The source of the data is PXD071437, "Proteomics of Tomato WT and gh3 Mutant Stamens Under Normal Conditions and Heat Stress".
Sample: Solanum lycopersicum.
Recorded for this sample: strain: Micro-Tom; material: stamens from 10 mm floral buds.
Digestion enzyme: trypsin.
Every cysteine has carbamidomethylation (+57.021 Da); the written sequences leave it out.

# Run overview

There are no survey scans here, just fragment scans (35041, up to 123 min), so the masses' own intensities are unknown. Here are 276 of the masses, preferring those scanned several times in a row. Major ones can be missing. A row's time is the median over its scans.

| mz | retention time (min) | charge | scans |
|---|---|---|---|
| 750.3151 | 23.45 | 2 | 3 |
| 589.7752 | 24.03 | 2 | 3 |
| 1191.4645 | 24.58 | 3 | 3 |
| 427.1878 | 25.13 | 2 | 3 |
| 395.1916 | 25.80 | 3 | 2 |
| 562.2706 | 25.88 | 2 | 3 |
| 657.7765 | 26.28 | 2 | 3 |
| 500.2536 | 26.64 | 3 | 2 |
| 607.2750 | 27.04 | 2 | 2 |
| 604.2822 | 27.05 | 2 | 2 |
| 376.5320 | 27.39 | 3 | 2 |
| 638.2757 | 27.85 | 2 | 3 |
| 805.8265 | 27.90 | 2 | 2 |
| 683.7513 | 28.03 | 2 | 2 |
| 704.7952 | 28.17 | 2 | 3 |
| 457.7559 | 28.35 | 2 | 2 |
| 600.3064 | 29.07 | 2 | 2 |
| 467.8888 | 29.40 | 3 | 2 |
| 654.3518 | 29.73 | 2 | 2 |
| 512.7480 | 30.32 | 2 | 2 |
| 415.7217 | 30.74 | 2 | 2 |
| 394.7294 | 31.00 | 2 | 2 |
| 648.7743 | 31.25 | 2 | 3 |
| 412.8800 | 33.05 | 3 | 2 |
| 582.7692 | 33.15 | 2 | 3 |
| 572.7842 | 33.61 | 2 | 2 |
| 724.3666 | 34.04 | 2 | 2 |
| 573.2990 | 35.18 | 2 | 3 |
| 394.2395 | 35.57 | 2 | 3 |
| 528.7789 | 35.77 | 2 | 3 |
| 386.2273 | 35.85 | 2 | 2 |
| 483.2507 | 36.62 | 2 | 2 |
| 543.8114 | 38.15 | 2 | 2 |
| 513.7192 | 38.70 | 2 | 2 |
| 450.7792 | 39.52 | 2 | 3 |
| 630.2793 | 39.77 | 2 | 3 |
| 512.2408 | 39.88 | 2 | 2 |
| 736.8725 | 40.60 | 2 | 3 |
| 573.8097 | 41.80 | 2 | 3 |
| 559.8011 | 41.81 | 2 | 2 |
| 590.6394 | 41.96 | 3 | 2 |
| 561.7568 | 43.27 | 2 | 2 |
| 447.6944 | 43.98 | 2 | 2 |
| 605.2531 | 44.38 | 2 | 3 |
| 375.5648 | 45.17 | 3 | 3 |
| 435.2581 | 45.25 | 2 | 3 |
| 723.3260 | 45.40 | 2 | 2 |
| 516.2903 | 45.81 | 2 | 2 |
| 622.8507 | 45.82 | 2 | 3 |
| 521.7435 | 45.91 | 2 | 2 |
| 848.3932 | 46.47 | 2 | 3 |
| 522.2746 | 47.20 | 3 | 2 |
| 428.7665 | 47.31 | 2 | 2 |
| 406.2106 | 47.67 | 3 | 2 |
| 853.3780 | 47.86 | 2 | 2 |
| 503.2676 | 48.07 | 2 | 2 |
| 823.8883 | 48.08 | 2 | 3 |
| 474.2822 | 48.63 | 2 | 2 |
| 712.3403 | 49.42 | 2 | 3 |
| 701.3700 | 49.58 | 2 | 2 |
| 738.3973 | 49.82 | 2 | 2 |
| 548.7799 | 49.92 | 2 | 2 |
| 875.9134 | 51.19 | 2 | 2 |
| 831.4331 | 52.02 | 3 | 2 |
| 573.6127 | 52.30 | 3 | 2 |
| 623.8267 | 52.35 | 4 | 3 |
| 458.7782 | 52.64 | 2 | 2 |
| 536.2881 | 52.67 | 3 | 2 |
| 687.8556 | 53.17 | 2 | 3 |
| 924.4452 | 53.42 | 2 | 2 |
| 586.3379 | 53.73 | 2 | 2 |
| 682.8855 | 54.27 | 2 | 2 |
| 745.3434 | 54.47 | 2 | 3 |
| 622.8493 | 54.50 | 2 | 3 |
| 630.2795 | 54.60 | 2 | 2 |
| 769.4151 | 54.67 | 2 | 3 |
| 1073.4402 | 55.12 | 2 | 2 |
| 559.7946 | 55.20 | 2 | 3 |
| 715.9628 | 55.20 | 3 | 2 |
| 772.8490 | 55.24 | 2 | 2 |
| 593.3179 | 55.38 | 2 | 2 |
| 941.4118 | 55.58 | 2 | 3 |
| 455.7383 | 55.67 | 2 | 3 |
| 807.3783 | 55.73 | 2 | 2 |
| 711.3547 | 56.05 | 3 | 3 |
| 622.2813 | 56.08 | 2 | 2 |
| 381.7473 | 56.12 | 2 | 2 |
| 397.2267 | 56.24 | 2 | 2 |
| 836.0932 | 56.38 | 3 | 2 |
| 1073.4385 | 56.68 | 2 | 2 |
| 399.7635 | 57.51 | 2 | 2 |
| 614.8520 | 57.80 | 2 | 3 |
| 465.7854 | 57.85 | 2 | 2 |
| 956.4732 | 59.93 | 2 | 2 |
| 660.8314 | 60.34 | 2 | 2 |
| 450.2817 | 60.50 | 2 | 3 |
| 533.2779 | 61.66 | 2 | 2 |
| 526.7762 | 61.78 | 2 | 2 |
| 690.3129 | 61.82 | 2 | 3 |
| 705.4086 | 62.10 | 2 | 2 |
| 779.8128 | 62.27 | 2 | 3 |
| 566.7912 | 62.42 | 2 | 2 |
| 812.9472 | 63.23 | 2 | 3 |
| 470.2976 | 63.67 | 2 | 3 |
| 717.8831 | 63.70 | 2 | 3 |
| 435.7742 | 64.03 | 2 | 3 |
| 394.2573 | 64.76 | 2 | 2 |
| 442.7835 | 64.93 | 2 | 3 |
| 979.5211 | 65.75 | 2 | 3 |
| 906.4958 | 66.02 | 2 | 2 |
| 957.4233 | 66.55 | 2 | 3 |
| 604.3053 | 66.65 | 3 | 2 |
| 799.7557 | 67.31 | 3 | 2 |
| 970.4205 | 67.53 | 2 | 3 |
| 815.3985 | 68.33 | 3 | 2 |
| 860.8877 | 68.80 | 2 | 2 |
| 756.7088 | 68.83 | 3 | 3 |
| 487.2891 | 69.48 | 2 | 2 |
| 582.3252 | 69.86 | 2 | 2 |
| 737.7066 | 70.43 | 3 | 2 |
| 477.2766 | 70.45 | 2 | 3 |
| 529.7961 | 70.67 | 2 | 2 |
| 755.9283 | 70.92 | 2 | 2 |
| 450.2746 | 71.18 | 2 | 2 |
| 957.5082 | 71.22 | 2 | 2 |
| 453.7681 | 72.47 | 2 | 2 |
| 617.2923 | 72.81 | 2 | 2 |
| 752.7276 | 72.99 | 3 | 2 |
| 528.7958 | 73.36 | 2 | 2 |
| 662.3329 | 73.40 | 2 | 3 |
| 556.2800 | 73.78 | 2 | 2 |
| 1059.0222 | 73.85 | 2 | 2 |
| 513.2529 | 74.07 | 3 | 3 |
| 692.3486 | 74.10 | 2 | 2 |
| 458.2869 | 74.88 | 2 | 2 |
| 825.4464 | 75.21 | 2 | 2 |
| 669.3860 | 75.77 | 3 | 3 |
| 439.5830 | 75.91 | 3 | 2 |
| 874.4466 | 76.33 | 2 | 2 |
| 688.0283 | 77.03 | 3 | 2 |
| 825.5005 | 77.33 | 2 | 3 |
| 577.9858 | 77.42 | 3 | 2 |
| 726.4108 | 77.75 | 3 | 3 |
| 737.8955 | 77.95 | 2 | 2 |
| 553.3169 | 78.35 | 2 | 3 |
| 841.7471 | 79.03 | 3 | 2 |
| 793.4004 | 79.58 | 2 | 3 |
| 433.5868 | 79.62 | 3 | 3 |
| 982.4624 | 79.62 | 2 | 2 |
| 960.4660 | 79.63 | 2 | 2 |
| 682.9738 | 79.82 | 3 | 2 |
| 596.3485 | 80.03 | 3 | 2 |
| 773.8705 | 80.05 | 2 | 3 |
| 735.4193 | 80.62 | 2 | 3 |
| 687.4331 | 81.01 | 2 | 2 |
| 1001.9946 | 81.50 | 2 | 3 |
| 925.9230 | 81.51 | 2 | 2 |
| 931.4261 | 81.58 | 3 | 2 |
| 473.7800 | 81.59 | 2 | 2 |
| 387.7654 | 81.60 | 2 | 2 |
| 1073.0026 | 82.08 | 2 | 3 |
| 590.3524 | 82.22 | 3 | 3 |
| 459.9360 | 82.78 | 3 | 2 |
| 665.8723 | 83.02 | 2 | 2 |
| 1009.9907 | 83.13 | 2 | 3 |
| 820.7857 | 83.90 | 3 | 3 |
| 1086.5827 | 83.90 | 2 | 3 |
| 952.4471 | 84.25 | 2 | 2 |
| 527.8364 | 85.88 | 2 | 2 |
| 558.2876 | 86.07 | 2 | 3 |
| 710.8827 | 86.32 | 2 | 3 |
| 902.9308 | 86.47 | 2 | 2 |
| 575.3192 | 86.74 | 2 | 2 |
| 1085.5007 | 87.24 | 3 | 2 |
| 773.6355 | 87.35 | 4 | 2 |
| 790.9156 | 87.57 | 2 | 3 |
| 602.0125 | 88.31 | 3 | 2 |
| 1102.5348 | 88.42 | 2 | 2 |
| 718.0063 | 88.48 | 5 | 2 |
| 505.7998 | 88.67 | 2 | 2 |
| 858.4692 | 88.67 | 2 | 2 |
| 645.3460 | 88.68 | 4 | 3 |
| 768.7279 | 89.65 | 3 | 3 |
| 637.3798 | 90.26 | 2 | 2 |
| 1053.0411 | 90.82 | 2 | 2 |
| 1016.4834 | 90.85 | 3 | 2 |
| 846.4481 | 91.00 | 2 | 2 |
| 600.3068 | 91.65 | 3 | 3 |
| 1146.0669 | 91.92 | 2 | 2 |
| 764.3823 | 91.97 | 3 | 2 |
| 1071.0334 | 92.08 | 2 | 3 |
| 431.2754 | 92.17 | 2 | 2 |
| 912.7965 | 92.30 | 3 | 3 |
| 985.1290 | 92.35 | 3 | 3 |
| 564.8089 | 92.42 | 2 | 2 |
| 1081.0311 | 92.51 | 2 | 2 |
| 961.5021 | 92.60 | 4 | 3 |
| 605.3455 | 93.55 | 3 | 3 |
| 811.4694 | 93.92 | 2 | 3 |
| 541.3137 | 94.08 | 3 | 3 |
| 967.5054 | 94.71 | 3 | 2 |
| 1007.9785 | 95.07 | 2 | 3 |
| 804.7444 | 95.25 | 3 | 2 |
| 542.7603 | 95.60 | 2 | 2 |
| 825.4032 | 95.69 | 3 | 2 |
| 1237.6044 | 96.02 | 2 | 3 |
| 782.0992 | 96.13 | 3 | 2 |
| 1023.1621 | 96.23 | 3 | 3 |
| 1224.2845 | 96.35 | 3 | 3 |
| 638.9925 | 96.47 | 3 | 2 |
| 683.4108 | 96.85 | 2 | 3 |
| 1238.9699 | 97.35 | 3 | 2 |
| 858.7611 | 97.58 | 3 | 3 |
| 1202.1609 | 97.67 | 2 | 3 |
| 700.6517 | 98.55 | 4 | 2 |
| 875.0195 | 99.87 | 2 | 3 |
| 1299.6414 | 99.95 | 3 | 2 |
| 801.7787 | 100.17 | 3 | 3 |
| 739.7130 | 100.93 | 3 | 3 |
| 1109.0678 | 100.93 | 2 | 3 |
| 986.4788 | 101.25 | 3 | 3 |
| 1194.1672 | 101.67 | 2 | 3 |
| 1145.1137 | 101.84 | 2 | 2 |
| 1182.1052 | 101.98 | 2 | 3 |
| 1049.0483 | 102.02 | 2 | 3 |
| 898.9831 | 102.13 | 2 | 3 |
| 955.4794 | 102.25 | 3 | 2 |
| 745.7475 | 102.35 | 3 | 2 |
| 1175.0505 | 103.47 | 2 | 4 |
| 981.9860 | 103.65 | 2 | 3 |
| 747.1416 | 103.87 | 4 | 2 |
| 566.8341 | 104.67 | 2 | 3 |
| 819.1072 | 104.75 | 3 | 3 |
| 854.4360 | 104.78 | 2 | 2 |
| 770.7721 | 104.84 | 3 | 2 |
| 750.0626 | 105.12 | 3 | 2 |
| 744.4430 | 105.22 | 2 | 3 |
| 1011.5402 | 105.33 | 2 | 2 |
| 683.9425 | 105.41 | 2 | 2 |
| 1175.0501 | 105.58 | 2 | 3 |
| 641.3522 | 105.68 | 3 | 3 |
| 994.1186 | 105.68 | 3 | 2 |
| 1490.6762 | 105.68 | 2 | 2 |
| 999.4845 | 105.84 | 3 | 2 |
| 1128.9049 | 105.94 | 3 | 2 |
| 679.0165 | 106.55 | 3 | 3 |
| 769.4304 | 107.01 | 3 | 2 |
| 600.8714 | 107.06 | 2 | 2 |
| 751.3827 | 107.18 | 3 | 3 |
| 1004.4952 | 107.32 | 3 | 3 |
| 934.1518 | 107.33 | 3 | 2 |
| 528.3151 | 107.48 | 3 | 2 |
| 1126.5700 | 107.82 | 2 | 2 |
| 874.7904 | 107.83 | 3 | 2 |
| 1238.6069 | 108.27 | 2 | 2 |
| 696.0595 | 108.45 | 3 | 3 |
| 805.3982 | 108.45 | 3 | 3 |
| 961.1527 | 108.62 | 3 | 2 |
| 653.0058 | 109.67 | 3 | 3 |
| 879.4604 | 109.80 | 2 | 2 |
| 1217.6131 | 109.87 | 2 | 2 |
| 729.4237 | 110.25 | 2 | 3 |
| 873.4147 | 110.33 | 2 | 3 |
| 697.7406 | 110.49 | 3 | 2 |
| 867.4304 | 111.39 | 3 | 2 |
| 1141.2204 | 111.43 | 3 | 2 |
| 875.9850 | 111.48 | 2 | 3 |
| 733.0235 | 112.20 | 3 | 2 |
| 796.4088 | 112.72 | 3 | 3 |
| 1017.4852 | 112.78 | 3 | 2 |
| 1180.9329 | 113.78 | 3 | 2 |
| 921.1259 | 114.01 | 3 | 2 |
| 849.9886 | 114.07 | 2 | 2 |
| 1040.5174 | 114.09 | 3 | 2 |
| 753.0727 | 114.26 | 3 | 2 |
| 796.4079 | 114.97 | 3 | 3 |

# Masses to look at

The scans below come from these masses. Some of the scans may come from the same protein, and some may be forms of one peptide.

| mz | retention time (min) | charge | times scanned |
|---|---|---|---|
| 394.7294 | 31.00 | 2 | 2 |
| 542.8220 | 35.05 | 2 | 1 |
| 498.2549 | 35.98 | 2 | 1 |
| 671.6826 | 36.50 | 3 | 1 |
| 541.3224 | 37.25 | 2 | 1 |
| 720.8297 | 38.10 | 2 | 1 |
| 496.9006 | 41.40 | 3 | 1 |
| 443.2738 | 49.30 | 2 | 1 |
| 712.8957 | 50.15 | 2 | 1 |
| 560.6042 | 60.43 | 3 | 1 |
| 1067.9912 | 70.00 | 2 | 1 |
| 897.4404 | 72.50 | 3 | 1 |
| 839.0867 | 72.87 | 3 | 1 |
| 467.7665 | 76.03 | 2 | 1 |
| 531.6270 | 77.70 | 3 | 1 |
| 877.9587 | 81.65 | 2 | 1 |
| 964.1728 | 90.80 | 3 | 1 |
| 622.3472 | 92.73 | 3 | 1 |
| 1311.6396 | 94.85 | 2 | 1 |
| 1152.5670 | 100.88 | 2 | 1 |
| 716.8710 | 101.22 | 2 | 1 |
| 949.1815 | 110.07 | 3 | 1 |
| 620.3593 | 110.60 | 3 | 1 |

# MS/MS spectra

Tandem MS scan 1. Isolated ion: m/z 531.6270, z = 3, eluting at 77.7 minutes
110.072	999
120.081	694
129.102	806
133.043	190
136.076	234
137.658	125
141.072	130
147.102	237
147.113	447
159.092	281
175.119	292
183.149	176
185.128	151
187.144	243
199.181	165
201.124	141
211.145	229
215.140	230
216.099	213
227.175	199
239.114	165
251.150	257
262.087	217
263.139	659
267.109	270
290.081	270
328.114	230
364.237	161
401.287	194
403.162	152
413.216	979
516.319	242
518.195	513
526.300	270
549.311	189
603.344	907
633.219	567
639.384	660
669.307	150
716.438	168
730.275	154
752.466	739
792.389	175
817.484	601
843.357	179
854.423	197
Match: KVDFNTATLSDIIR, 0.90
Fragment matches: y1 = 175.119, y3 = 401.287, y4 = 516.319, y5 = 603.344, y6 = 716.438, y7 = 817.484, b2-17 = 211.145, F immonium = 120.081
Probably co-isolated: CELDDPLILIHEK (3+, m/z 532.28): y1 = 147.113, b2 = 290.081, y3 = 413.216, b4 = 518.195, y4 = 526.300, b5 = 633.219, y5 = 639.384, b6 = 730.275, y6 = 752.466, b7 = 843.357

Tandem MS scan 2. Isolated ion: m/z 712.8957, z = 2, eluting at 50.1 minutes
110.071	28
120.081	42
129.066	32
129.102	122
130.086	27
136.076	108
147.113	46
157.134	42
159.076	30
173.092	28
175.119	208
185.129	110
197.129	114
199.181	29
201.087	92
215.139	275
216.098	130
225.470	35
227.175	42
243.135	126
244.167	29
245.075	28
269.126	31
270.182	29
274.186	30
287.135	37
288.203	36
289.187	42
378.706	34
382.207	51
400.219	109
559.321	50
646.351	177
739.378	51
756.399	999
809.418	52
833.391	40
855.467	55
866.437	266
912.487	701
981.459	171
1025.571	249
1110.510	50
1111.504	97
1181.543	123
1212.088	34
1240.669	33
Match: LASQIGVPVEQQR, 0.99
Fragment matches: y1 = 175.119, y6 = 756.399, y6(2+) = 378.706, y7 = 855.467, y8 = 912.487, y9 = 1025.571, y11 = 1240.669, b2 = 185.129, b4 = 400.219, y6-17 = 739.378, b4-18 = 382.207, a2 = 157.134, a3 = 244.167, int. AS = 159.076, int. VP = 197.129, int. SQ = 216.098, int. ASQ-18 = 269.126, int. IGV = 270.182, int. ASQ = 287.135
Probably co-isolated: ELAEDGYSGVEVR (2+, m/z 712.34): b2 = 243.135, y2 = 274.186, y5 = 559.321, y6 = 646.351, y7 = 809.418, y8 = 866.437, y9 = 981.459, y10 = 1110.510, y11 = 1181.543

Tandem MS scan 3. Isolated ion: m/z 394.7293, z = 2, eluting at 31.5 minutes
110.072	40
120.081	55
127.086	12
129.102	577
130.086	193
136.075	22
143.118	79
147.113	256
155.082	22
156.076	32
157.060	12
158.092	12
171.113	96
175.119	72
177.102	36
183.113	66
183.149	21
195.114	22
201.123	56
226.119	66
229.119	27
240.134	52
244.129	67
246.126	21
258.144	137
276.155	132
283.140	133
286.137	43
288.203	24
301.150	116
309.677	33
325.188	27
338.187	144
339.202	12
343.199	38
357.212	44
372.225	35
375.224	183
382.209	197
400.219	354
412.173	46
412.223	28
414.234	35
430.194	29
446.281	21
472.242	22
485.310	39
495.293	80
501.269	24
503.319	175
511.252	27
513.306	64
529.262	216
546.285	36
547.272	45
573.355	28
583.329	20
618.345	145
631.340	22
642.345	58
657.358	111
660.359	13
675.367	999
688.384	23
Match: DIGKDLK, 0.40; else KDLGDLK, 0.10; else KDIGDLK, 0.10; else something else, 0.40
Fragment matches (first sequence): y1 = 147.113, y3 = 375.224, y4 = 503.319, b2 = 229.119, b3 = 286.137, b4 = 414.234, b5 = 529.262, b6 = 642.345, y1-18 = 129.102, y1-17 = 130.086, y3-18 = 357.212, y4-18 = 485.310, b5-18 = 511.252, a2 = 201.123, a3 = 258.144, a5 = 501.269, int. GKD = 301.150

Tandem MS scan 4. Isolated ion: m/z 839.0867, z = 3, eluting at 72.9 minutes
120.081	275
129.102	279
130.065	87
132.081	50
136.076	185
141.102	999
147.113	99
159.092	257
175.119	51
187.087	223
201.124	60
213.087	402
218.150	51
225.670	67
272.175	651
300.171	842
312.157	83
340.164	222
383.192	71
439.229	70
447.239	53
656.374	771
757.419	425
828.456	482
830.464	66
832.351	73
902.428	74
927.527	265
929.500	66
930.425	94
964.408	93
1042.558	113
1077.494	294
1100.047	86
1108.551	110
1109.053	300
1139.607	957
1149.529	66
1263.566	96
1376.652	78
Match: IWFGSADEKDNLPDVATPNQVAK, 0.99
Fragment matches: y1 = 147.113, y2 = 218.150, y6 = 656.374, y7 = 757.419, y8 = 828.456, y9 = 927.527, y10 = 1042.558, y11 = 1139.607, y21(2+) = 1108.551, b2 = 300.171, b3 = 447.239, b10 = 1149.529, b11 = 1263.566, b12 = 1376.652, y1-18 = 129.102, y2-17 = 201.124, a2 = 272.175, int. PD = 213.087, int. PDV = 312.157, int. PNQ = 340.164, int. PDVA = 383.192, int. PNQV = 439.229, F immonium = 120.081, W immonium = 159.092

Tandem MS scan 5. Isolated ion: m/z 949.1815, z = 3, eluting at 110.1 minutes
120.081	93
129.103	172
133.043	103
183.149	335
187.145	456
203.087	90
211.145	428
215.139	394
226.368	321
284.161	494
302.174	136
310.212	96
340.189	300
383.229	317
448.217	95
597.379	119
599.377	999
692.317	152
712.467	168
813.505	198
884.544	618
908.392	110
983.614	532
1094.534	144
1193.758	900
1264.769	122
Match: TISVPTGTSFTSEICAPLVATLPLEIK, 0.90
Fragment matches: y5 = 599.377, y6 = 712.467, y7 = 813.505, y8 = 884.544, y9 = 983.614, y11 = 1193.758, y11(2+) = 597.379, y12 = 1264.769, b2 = 215.139, b3 = 302.174, y1-18 = 129.103, b3-18 = 284.161, b4-18 = 383.229, a2 = 187.145, int. PL-28 = 183.149, int. PL = 211.145, int. PLV = 310.212, int. PLE = 340.189, F immonium = 120.081, C(cam) immonium = 133.043

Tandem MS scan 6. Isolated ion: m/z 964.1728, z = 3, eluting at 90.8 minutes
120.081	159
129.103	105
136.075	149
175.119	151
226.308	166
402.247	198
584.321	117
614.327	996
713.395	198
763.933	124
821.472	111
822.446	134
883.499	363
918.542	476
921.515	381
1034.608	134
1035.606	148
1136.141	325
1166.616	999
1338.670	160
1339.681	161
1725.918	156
Match: IGQISHSVVLGTFNVGDPGEGLVPDLNR, 0.90
Fragment matches: y1 = 175.119, y3 = 402.247, y5 = 614.327, y6 = 713.395, y8 = 883.499, y11 = 1166.616, y13 = 1338.670, b8 = 822.446, b9 = 921.515, b10 = 1034.608, F immonium = 120.081, b10+i = 1035.606, y13+i = 1339.681

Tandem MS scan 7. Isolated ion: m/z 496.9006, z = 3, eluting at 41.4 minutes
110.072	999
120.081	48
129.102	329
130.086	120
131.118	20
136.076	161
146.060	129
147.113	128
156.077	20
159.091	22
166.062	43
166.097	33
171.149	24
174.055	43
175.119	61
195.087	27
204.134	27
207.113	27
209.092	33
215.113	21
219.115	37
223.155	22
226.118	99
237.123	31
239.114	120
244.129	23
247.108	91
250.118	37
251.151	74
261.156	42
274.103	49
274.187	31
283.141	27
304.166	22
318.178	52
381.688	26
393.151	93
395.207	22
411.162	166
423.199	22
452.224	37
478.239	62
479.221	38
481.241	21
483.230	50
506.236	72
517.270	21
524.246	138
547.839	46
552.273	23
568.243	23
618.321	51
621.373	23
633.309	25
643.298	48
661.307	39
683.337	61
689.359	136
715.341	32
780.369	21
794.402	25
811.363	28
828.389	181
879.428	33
Match: no reliable match

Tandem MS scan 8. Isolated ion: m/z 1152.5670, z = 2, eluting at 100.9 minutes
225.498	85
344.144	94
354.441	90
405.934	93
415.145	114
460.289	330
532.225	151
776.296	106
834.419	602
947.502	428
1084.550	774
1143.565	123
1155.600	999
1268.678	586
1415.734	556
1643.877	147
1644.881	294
Match: no confident match

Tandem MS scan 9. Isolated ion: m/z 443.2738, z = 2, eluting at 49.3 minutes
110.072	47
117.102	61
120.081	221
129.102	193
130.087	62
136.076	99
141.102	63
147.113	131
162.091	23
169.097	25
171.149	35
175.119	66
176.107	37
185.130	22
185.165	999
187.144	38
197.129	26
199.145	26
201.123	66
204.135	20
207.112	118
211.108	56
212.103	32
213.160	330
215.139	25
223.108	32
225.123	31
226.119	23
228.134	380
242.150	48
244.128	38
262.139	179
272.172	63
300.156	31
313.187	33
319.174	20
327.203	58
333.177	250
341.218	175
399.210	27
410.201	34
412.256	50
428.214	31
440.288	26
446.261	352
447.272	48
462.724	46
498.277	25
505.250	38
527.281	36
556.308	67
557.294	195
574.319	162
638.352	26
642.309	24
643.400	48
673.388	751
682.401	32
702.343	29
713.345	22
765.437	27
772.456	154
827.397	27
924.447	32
Match: LVVQLADK, 0.99
Fragment matches: y1 = 147.113, y2 = 262.139, y3 = 333.177, y4 = 446.261, y5 = 574.319, y6 = 673.388, y7 = 772.456, b2 = 213.160, b4 = 440.288, y1-18 = 129.102, y1-17 = 130.087, y2-18 = 244.128, y5-18 = 556.308, y5-17 = 557.294, a2 = 185.165, int. VV-28 = 171.149, int. LA = 185.130, int. VV = 199.145, int. VQ = 228.134, int. QL = 242.150, int. LAD = 300.156, int. QLA = 313.187, int. VVQ = 327.203, int. VQL = 341.218, int. VQLA = 412.256, int. QLAD = 428.214
Probably co-isolated: SFPAPNAHWSGR (3+, m/z 442.88): y1 = 175.119, y3 = 319.174, y4 = 505.250, y5 = 642.309, y6 = 713.345, y8 = 924.447

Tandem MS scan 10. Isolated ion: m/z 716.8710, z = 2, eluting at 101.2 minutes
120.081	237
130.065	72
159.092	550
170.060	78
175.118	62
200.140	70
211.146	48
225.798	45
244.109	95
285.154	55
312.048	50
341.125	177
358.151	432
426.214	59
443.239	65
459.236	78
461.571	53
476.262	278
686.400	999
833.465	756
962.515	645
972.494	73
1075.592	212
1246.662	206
Match: WGNIEFPLPFGR, 0.99
Fragment matches: y1 = 175.118, y4 = 476.262, y6 = 686.400, y7 = 833.465, y8 = 962.515, y9 = 1075.592, y11 = 1246.662, b2 = 244.109, b3 = 358.151, y4-17 = 459.236, b3-17 = 341.125, int. PL = 211.146, int. GNI = 285.154, F immonium = 120.081, W immonium = 159.092

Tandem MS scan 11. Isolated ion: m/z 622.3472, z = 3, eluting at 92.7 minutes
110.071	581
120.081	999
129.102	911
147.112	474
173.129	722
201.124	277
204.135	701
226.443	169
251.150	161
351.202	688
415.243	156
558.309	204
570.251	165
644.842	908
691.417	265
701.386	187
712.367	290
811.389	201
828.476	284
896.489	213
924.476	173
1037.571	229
Match: KPDDNLQILHNILFGK, 0.99
Fragment matches: y1 = 147.112, y2 = 204.135, y3 = 351.202, y6 = 691.417, y7 = 828.476, b5 = 570.251, b7 = 811.389, b8 = 924.476, b9 = 1037.571, b11(2+) = 644.842, b12(2+) = 701.386, y1-18 = 129.102, a8 = 896.489, int. LH = 251.150, H immonium = 110.071, F immonium = 120.081

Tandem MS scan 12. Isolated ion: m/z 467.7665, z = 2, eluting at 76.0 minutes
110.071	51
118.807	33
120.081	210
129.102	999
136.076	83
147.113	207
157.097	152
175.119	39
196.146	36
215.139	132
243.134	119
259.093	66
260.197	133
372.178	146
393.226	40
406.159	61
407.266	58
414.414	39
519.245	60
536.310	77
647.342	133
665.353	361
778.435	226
Match: GVIEEFLK, 0.99
Fragment matches: y1 = 147.113, y2 = 260.197, y3 = 407.266, y4 = 536.310, y5 = 665.353, y6 = 778.435, b2 = 157.097, y5-18 = 647.342, a2 = 129.102, int. IE-28 = 215.139, int. IE = 243.134, int. EE = 259.093, int. IEE = 372.178, int. EEF = 406.159, int. IEEF = 519.245, F immonium = 120.081

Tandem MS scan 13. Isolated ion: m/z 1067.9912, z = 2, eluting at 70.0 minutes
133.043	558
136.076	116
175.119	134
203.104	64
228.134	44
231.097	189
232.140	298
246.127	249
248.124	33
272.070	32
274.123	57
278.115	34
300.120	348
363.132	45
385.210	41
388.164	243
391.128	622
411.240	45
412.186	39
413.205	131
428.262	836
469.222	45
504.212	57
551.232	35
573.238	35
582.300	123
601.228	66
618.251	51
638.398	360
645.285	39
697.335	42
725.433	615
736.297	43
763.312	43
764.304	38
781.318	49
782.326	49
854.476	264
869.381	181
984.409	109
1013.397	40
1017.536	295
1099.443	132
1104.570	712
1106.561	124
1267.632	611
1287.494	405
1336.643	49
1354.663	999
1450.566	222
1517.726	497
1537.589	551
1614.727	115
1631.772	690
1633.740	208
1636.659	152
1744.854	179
Match: TECINYSYSYESPLPVGR, 0.99
Fragment matches: y1 = 175.119, y2 = 232.140, y4 = 428.262, y6 = 638.398, y7 = 725.433, y8 = 854.476, y9 = 1017.536, y10 = 1104.570, y11 = 1267.632, y12 = 1354.663, y13 = 1517.726, y14 = 1631.772, y15 = 1744.854, b2 = 231.097, b3 = 391.128, b4 = 504.212, b5 = 618.251, b6 = 781.318, y4-17 = 411.240, y12-18 = 1336.643, b5-17 = 601.228, b6-18 = 763.312, b8-18 = 1013.397, a2 = 203.104, a3 = 363.132, int. CI-28 = 246.127, int. CI = 274.123, int. NY = 278.115, int. CIN = 388.164, int. CINY = 551.232, C(cam) immonium = 133.043, Y immonium = 136.076, b6+i = 782.326
Probably co-isolated: GIGDGTVSYGMDDGDDIYMR (2+, m/z 1068.94): b3 = 228.134, y3 = 469.222, y5 = 697.335, y7 = 869.381, y8 = 984.409, y9 = 1099.443, y11 = 1287.494, y12 = 1450.566, y13 = 1537.589, y14 = 1636.659

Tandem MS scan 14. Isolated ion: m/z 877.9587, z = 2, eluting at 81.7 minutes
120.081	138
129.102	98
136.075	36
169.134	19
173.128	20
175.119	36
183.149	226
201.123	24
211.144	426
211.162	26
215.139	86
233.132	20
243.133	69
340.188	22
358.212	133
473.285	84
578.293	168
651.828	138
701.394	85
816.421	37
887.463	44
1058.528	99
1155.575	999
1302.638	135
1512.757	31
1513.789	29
Match: LEPLFPGNADIDQIGR, 0.99
Fragment matches: y1 = 175.119, y4 = 473.285, y6 = 701.394, y7 = 816.421, y8 = 887.463, y10 = 1058.528, y11 = 1155.575, y11(2+) = 578.293, y12 = 1302.638, y12(2+) = 651.828, y14 = 1512.757, b2 = 243.133, b3 = 340.188, a2 = 215.139, int. PL-28 = 183.149, int. PL = 211.144, int. PLF = 358.212, F immonium = 120.081

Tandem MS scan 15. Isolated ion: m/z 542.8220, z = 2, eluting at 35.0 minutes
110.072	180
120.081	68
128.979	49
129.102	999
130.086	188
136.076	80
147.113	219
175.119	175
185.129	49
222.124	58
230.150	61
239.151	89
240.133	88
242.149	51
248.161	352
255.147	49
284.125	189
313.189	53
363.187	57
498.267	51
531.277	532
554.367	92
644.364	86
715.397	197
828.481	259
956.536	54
Match: KQLALPADTK, 0.99
Fragment matches: y1 = 147.113, y2 = 248.161, y3 = 363.187, y5 = 531.277, y6 = 644.364, y7 = 715.397, y8 = 828.481, y9 = 956.536, b5 = 554.367, y1-18 = 129.102, y1-17 = 130.086, y2-18 = 230.150, b2-18 = 239.151, b2-17 = 240.133, int. LA = 185.129, int. QL = 242.149, int. PAD = 284.125, int. QLA = 313.189

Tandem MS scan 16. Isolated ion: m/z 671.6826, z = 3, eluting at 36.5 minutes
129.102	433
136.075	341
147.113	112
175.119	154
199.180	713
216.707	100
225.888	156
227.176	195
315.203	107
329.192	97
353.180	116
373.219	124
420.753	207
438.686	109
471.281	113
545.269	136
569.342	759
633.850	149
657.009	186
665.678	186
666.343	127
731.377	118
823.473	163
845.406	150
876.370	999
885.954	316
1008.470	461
Match: SRGESTEEPVTPITRPTR, 0.90
Fragment matches: y1 = 175.119, y3 = 373.219, y7(2+) = 420.753, y8(2+) = 471.281, y10(2+) = 569.342, b8 = 876.370, b8(2+) = 438.686, y7-17 = 823.473, parent-18(3+) = 665.678

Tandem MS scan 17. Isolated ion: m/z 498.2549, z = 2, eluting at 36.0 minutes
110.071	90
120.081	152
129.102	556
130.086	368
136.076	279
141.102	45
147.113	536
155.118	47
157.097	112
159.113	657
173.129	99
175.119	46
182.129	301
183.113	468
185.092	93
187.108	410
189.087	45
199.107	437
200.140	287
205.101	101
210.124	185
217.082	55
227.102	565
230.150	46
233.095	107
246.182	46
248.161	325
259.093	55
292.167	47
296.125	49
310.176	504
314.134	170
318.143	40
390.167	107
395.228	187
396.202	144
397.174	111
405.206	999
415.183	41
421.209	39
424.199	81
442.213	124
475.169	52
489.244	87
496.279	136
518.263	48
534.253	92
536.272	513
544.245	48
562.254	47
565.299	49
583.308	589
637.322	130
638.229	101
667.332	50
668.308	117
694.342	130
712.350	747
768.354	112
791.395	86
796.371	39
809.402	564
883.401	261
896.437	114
Match: VSPESTFTK, 0.99
Fragment matches: y1 = 147.113, y2 = 248.161, y3 = 395.228, y4 = 496.279, y5 = 583.308, y6 = 712.350, y7 = 809.402, y7(2+) = 405.206, y8 = 896.437, b2 = 187.108, y1-18 = 129.102, y1-17 = 130.086, y2-18 = 230.150, y5-18 = 565.299, y6-18 = 694.342, y7-18 = 791.395, y7-18(2+) = 396.202, a2 = 159.113, int. SP-28 = 157.097, int. SP = 185.092, int. ST = 189.087, int. PE-28 = 199.107, int. ES = 217.082, int. PE = 227.102, int. SPE-18 = 296.125, int. SPE = 314.134, int. PEST = 415.183, int. PESTF = 562.254, F immonium = 120.081

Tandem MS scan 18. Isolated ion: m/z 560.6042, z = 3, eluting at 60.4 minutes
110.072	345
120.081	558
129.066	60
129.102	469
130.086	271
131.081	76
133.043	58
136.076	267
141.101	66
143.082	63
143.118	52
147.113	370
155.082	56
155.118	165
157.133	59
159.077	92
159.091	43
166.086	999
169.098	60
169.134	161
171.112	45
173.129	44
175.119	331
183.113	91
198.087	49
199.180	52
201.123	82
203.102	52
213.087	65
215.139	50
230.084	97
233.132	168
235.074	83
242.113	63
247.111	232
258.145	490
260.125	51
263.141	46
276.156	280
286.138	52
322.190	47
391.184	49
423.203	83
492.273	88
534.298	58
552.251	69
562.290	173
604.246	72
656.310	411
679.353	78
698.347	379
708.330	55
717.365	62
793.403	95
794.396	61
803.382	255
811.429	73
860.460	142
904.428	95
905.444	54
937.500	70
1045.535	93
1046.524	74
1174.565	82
Match: VM[+15.9949]SATESFIHGLDEK, 0.99
Fragment matches: y1 = 147.113, y2 = 276.156, y3 = 391.184, y6 = 698.347, y7 = 811.429, y9 = 1045.535, y10 = 1174.565, b2 = 247.111, y1-18 = 129.102, y1-17 = 130.086, y2-18 = 258.145, y7-17 = 794.396, b2-64 = 183.113, int. SAT-18 = 242.113, int. SAT = 260.125, int. GLD = 286.138, H immonium = 110.072, F immonium = 120.081

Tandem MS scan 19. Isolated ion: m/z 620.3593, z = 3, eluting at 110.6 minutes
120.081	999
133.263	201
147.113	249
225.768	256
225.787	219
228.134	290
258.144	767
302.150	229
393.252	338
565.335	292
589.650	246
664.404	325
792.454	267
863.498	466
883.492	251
Match: SGLVALNLDLAQVATFVK, 0.90
Fragment matches: y1 = 147.113, y3 = 393.252, y5 = 565.335, y6 = 664.404, y7 = 792.454, y8 = 863.498, b3 = 258.144, b9 = 883.492, int. LN = 228.134, F immonium = 120.081

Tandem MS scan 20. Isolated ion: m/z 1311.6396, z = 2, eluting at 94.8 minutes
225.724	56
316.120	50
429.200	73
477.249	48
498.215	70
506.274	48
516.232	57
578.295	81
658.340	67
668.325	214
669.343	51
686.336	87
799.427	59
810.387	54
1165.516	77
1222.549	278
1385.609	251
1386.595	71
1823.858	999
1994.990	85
Match: SLGEEIGIPIEVYGPEETMTGICK, 0.90
Fragment matches: y4 = 477.249, y5 = 578.295, y7 = 810.387, y10 = 1165.516, y11 = 1222.549, y12 = 1385.609, y16 = 1823.858, b5 = 516.232, b7 = 686.336, b8 = 799.427, b5-18 = 498.215, b7-18 = 668.325, a7 = 658.340, int. LGEE = 429.200

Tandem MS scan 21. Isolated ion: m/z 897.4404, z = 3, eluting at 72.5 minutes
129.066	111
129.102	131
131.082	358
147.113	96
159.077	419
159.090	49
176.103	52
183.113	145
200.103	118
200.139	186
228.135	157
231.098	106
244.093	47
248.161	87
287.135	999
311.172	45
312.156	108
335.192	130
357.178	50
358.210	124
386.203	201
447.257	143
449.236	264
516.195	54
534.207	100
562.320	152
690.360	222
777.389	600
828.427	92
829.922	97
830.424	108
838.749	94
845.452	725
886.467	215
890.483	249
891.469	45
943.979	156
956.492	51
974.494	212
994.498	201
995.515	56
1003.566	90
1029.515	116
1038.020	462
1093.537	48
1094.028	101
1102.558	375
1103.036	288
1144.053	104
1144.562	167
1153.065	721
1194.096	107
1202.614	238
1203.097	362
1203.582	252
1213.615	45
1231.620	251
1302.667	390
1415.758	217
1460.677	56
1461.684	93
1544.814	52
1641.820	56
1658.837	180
Match: SAQVTESTDINELAEKEPWLNSTK, 0.99
Fragment matches: y1 = 147.113, y2 = 248.161, y3 = 335.192, y4 = 449.236, y5 = 562.320, y7 = 845.452, y8 = 974.494, y11 = 1302.667, y12 = 1415.758, y14 = 1658.837, y14(2+) = 829.922, y15(2+) = 886.467, y16(2+) = 943.979, y17(2+) = 994.498, y18(2+) = 1038.020, y20(2+) = 1153.065, b2 = 159.077, b3 = 287.135, b4 = 386.203, y1-18 = 129.102, y7-17 = 828.427, y8-18 = 956.492, y10-18 = 1213.615, y14-17 = 1641.820, y18-17(2+) = 1029.515, y19-18(2+) = 1093.537, y19-17(2+) = 1094.028, y20-18(2+) = 1144.053, y21-17(2+) = 1194.096, a2 = 131.082, a4 = 358.210, int. AQ = 200.103, int. QV-28 = 200.139, int. QV = 228.135, int. TE = 231.098, int. NE = 244.093, int. INE = 357.178, W immonium = 159.090, y14(2+)+i = 830.424, y20-18(2+)+i = 1144.562

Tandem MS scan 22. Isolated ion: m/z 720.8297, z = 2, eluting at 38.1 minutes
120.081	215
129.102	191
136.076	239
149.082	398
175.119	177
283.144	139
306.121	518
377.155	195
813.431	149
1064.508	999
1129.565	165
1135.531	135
Match: SSMASEKETLDDK, 0.85; else something else, 0.15
Fragment matches: y10 = 1135.531, b4 = 377.155, b10 = 1064.508, y1-18 = 129.102

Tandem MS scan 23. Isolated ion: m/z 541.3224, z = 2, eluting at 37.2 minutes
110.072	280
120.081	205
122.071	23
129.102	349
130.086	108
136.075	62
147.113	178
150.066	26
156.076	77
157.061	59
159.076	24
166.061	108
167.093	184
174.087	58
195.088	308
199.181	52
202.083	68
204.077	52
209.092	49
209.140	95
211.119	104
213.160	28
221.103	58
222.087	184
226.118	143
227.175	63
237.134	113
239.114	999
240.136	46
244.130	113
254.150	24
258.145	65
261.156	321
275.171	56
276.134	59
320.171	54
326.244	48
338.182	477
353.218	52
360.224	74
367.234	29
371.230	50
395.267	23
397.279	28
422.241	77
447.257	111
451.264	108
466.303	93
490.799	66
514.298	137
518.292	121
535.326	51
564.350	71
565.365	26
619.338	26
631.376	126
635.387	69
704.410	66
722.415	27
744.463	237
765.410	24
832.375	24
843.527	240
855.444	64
Match: THVILASVNK, 0.99
Fragment matches: y1 = 147.113, y2 = 261.156, y3 = 360.224, y4 = 447.257, y5 = 518.292, y6 = 631.376, y7 = 744.463, y8 = 843.527, y9(2+) = 490.799, b2 = 239.114, b3 = 338.182, b4 = 451.264, b5 = 564.350, b6 = 635.387, b7 = 722.415, y1-18 = 129.102, y1-17 = 130.086, y2-17 = 244.130, b2-18 = 221.103, b3-18 = 320.171, b7-18 = 704.410, a2 = 211.119, int. AS = 159.076, int. IL-28 = 199.181, int. HV-28 = 209.140, int. VI = 213.160, int. IL = 227.175, int. HV = 237.134, int. ASV-18 = 240.136, int. ASV = 258.145, int. VIL = 326.244, int. LASV = 371.230, int. VILA = 397.279, H immonium = 110.072

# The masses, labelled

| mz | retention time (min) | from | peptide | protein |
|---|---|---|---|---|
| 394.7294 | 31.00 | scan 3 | DIGKDLK (only a guess) | - |
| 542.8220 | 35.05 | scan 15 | KQLALPADTK | Acyl carrier protein (Q672Q9) |
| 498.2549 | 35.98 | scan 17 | VSPESTFTK | Acyl carrier protein (Q672Q9) |
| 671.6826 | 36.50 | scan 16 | SRGESTEEPVTPITRPTR | DEK-C domain-containing protein (A0A3Q7FNE0) |
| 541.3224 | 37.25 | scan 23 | THVILASVNK | Proteasome subunit alpha type (A0A3Q7GA27) |
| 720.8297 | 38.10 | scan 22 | SSMASEKETLDDK | DEK-C domain-containing protein (A0A3Q7FNE0) |
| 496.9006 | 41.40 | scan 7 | unassigned | - |
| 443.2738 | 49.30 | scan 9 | LVVQLADK | Proteasome subunit alpha type (A0A3Q7GA27) |
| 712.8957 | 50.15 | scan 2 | LASQIGVPVEQQR | Ubiquitin-like domain-containing protein (A0A3Q7H3T8) |
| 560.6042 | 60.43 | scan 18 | VM[+15.9949]SATESFIHGLDEK | ATP citrate synthase (A0A3Q7G917) |
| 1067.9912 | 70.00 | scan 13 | TECINYSYSYESPLPVGR | Proteasome subunit alpha type (A0A3Q7GA27) |
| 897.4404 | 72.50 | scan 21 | SAQVTESTDINELAEKEPWLNSTK | ATP citrate synthase (A0A3Q7G917) |
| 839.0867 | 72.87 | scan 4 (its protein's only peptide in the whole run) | IWFGSADEKDNLPDVATPNQVAK | tRNA-binding domain-containing protein (A0A3Q7HLZ4) (rests on one peptide) |
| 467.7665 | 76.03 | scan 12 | GVIEEFLK | ATP citrate synthase (A0A3Q7G917) |
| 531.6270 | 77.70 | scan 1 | KVDFNTATLSDIIR | DEK-C domain-containing protein (A0A3Q7FNE0) |
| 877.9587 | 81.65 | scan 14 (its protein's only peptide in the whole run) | LEPLFPGNADIDQIGR | cyclin-dependent kinase (A0A3Q7J372) (rests on one peptide) |
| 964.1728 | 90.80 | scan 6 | IGQISHSVVLGTFNVGDPGEGLVPDLNR | Ubiquitin-like domain-containing protein (A0A3Q7H3T8) |
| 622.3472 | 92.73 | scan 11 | KPDDNLQILHNILFGK | DEK-C domain-containing protein (A0A3Q7FNE0) |
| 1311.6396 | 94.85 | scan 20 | SLGEEIGIPIEVYGPEETMTGICK | ATP citrate synthase (A0A3Q7G917) |
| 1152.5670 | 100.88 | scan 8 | unassigned | - |
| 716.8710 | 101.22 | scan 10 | WGNIEFPLPFGR | ATP citrate synthase (A0A3Q7G917) |
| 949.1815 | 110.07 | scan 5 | TISVPTGTSFTSEICAPLVATLPLEIK | ATP citrate synthase (A0A3Q7G917) |
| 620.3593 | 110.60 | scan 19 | SGLVALNLDLAQVATFVK | ATP citrate synthase (A0A3Q7G917) |

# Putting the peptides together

- Scans 1, 11, 16 and 22: 4 peptides of DEK-C domain-containing protein (A0A3Q7FNE0). These scans cover residues 4-16, 74-91, 137-152 and 460-473 of its 543 residues.
- Scans 2 and 6: 2 peptides of Ubiquitin-like domain-containing protein (A0A3Q7H3T8). These scans cover residues 130-142 and 184-211 of its 909 residues.
- Scans 5, 10, 12, 18, 19, 20 and 21: 7 peptides of ATP citrate synthase (LOC101246135, A0A3Q7G917). These scans cover residues 31-54, 69-86, 149-183, 230-256 and 390-413 of its 423 residues.
- Scans 9, 13 and 23: 3 peptides of Proteasome subunit alpha type (LOC101266633, A0A3Q7GA27). These scans cover residues 42-51 and 90-115 of its 274 residues.
- Scans 15 and 17: 2 peptides of Acyl carrier protein (LOC543929, Q672Q9). These scans cover residues 66-84 of its 133 residues.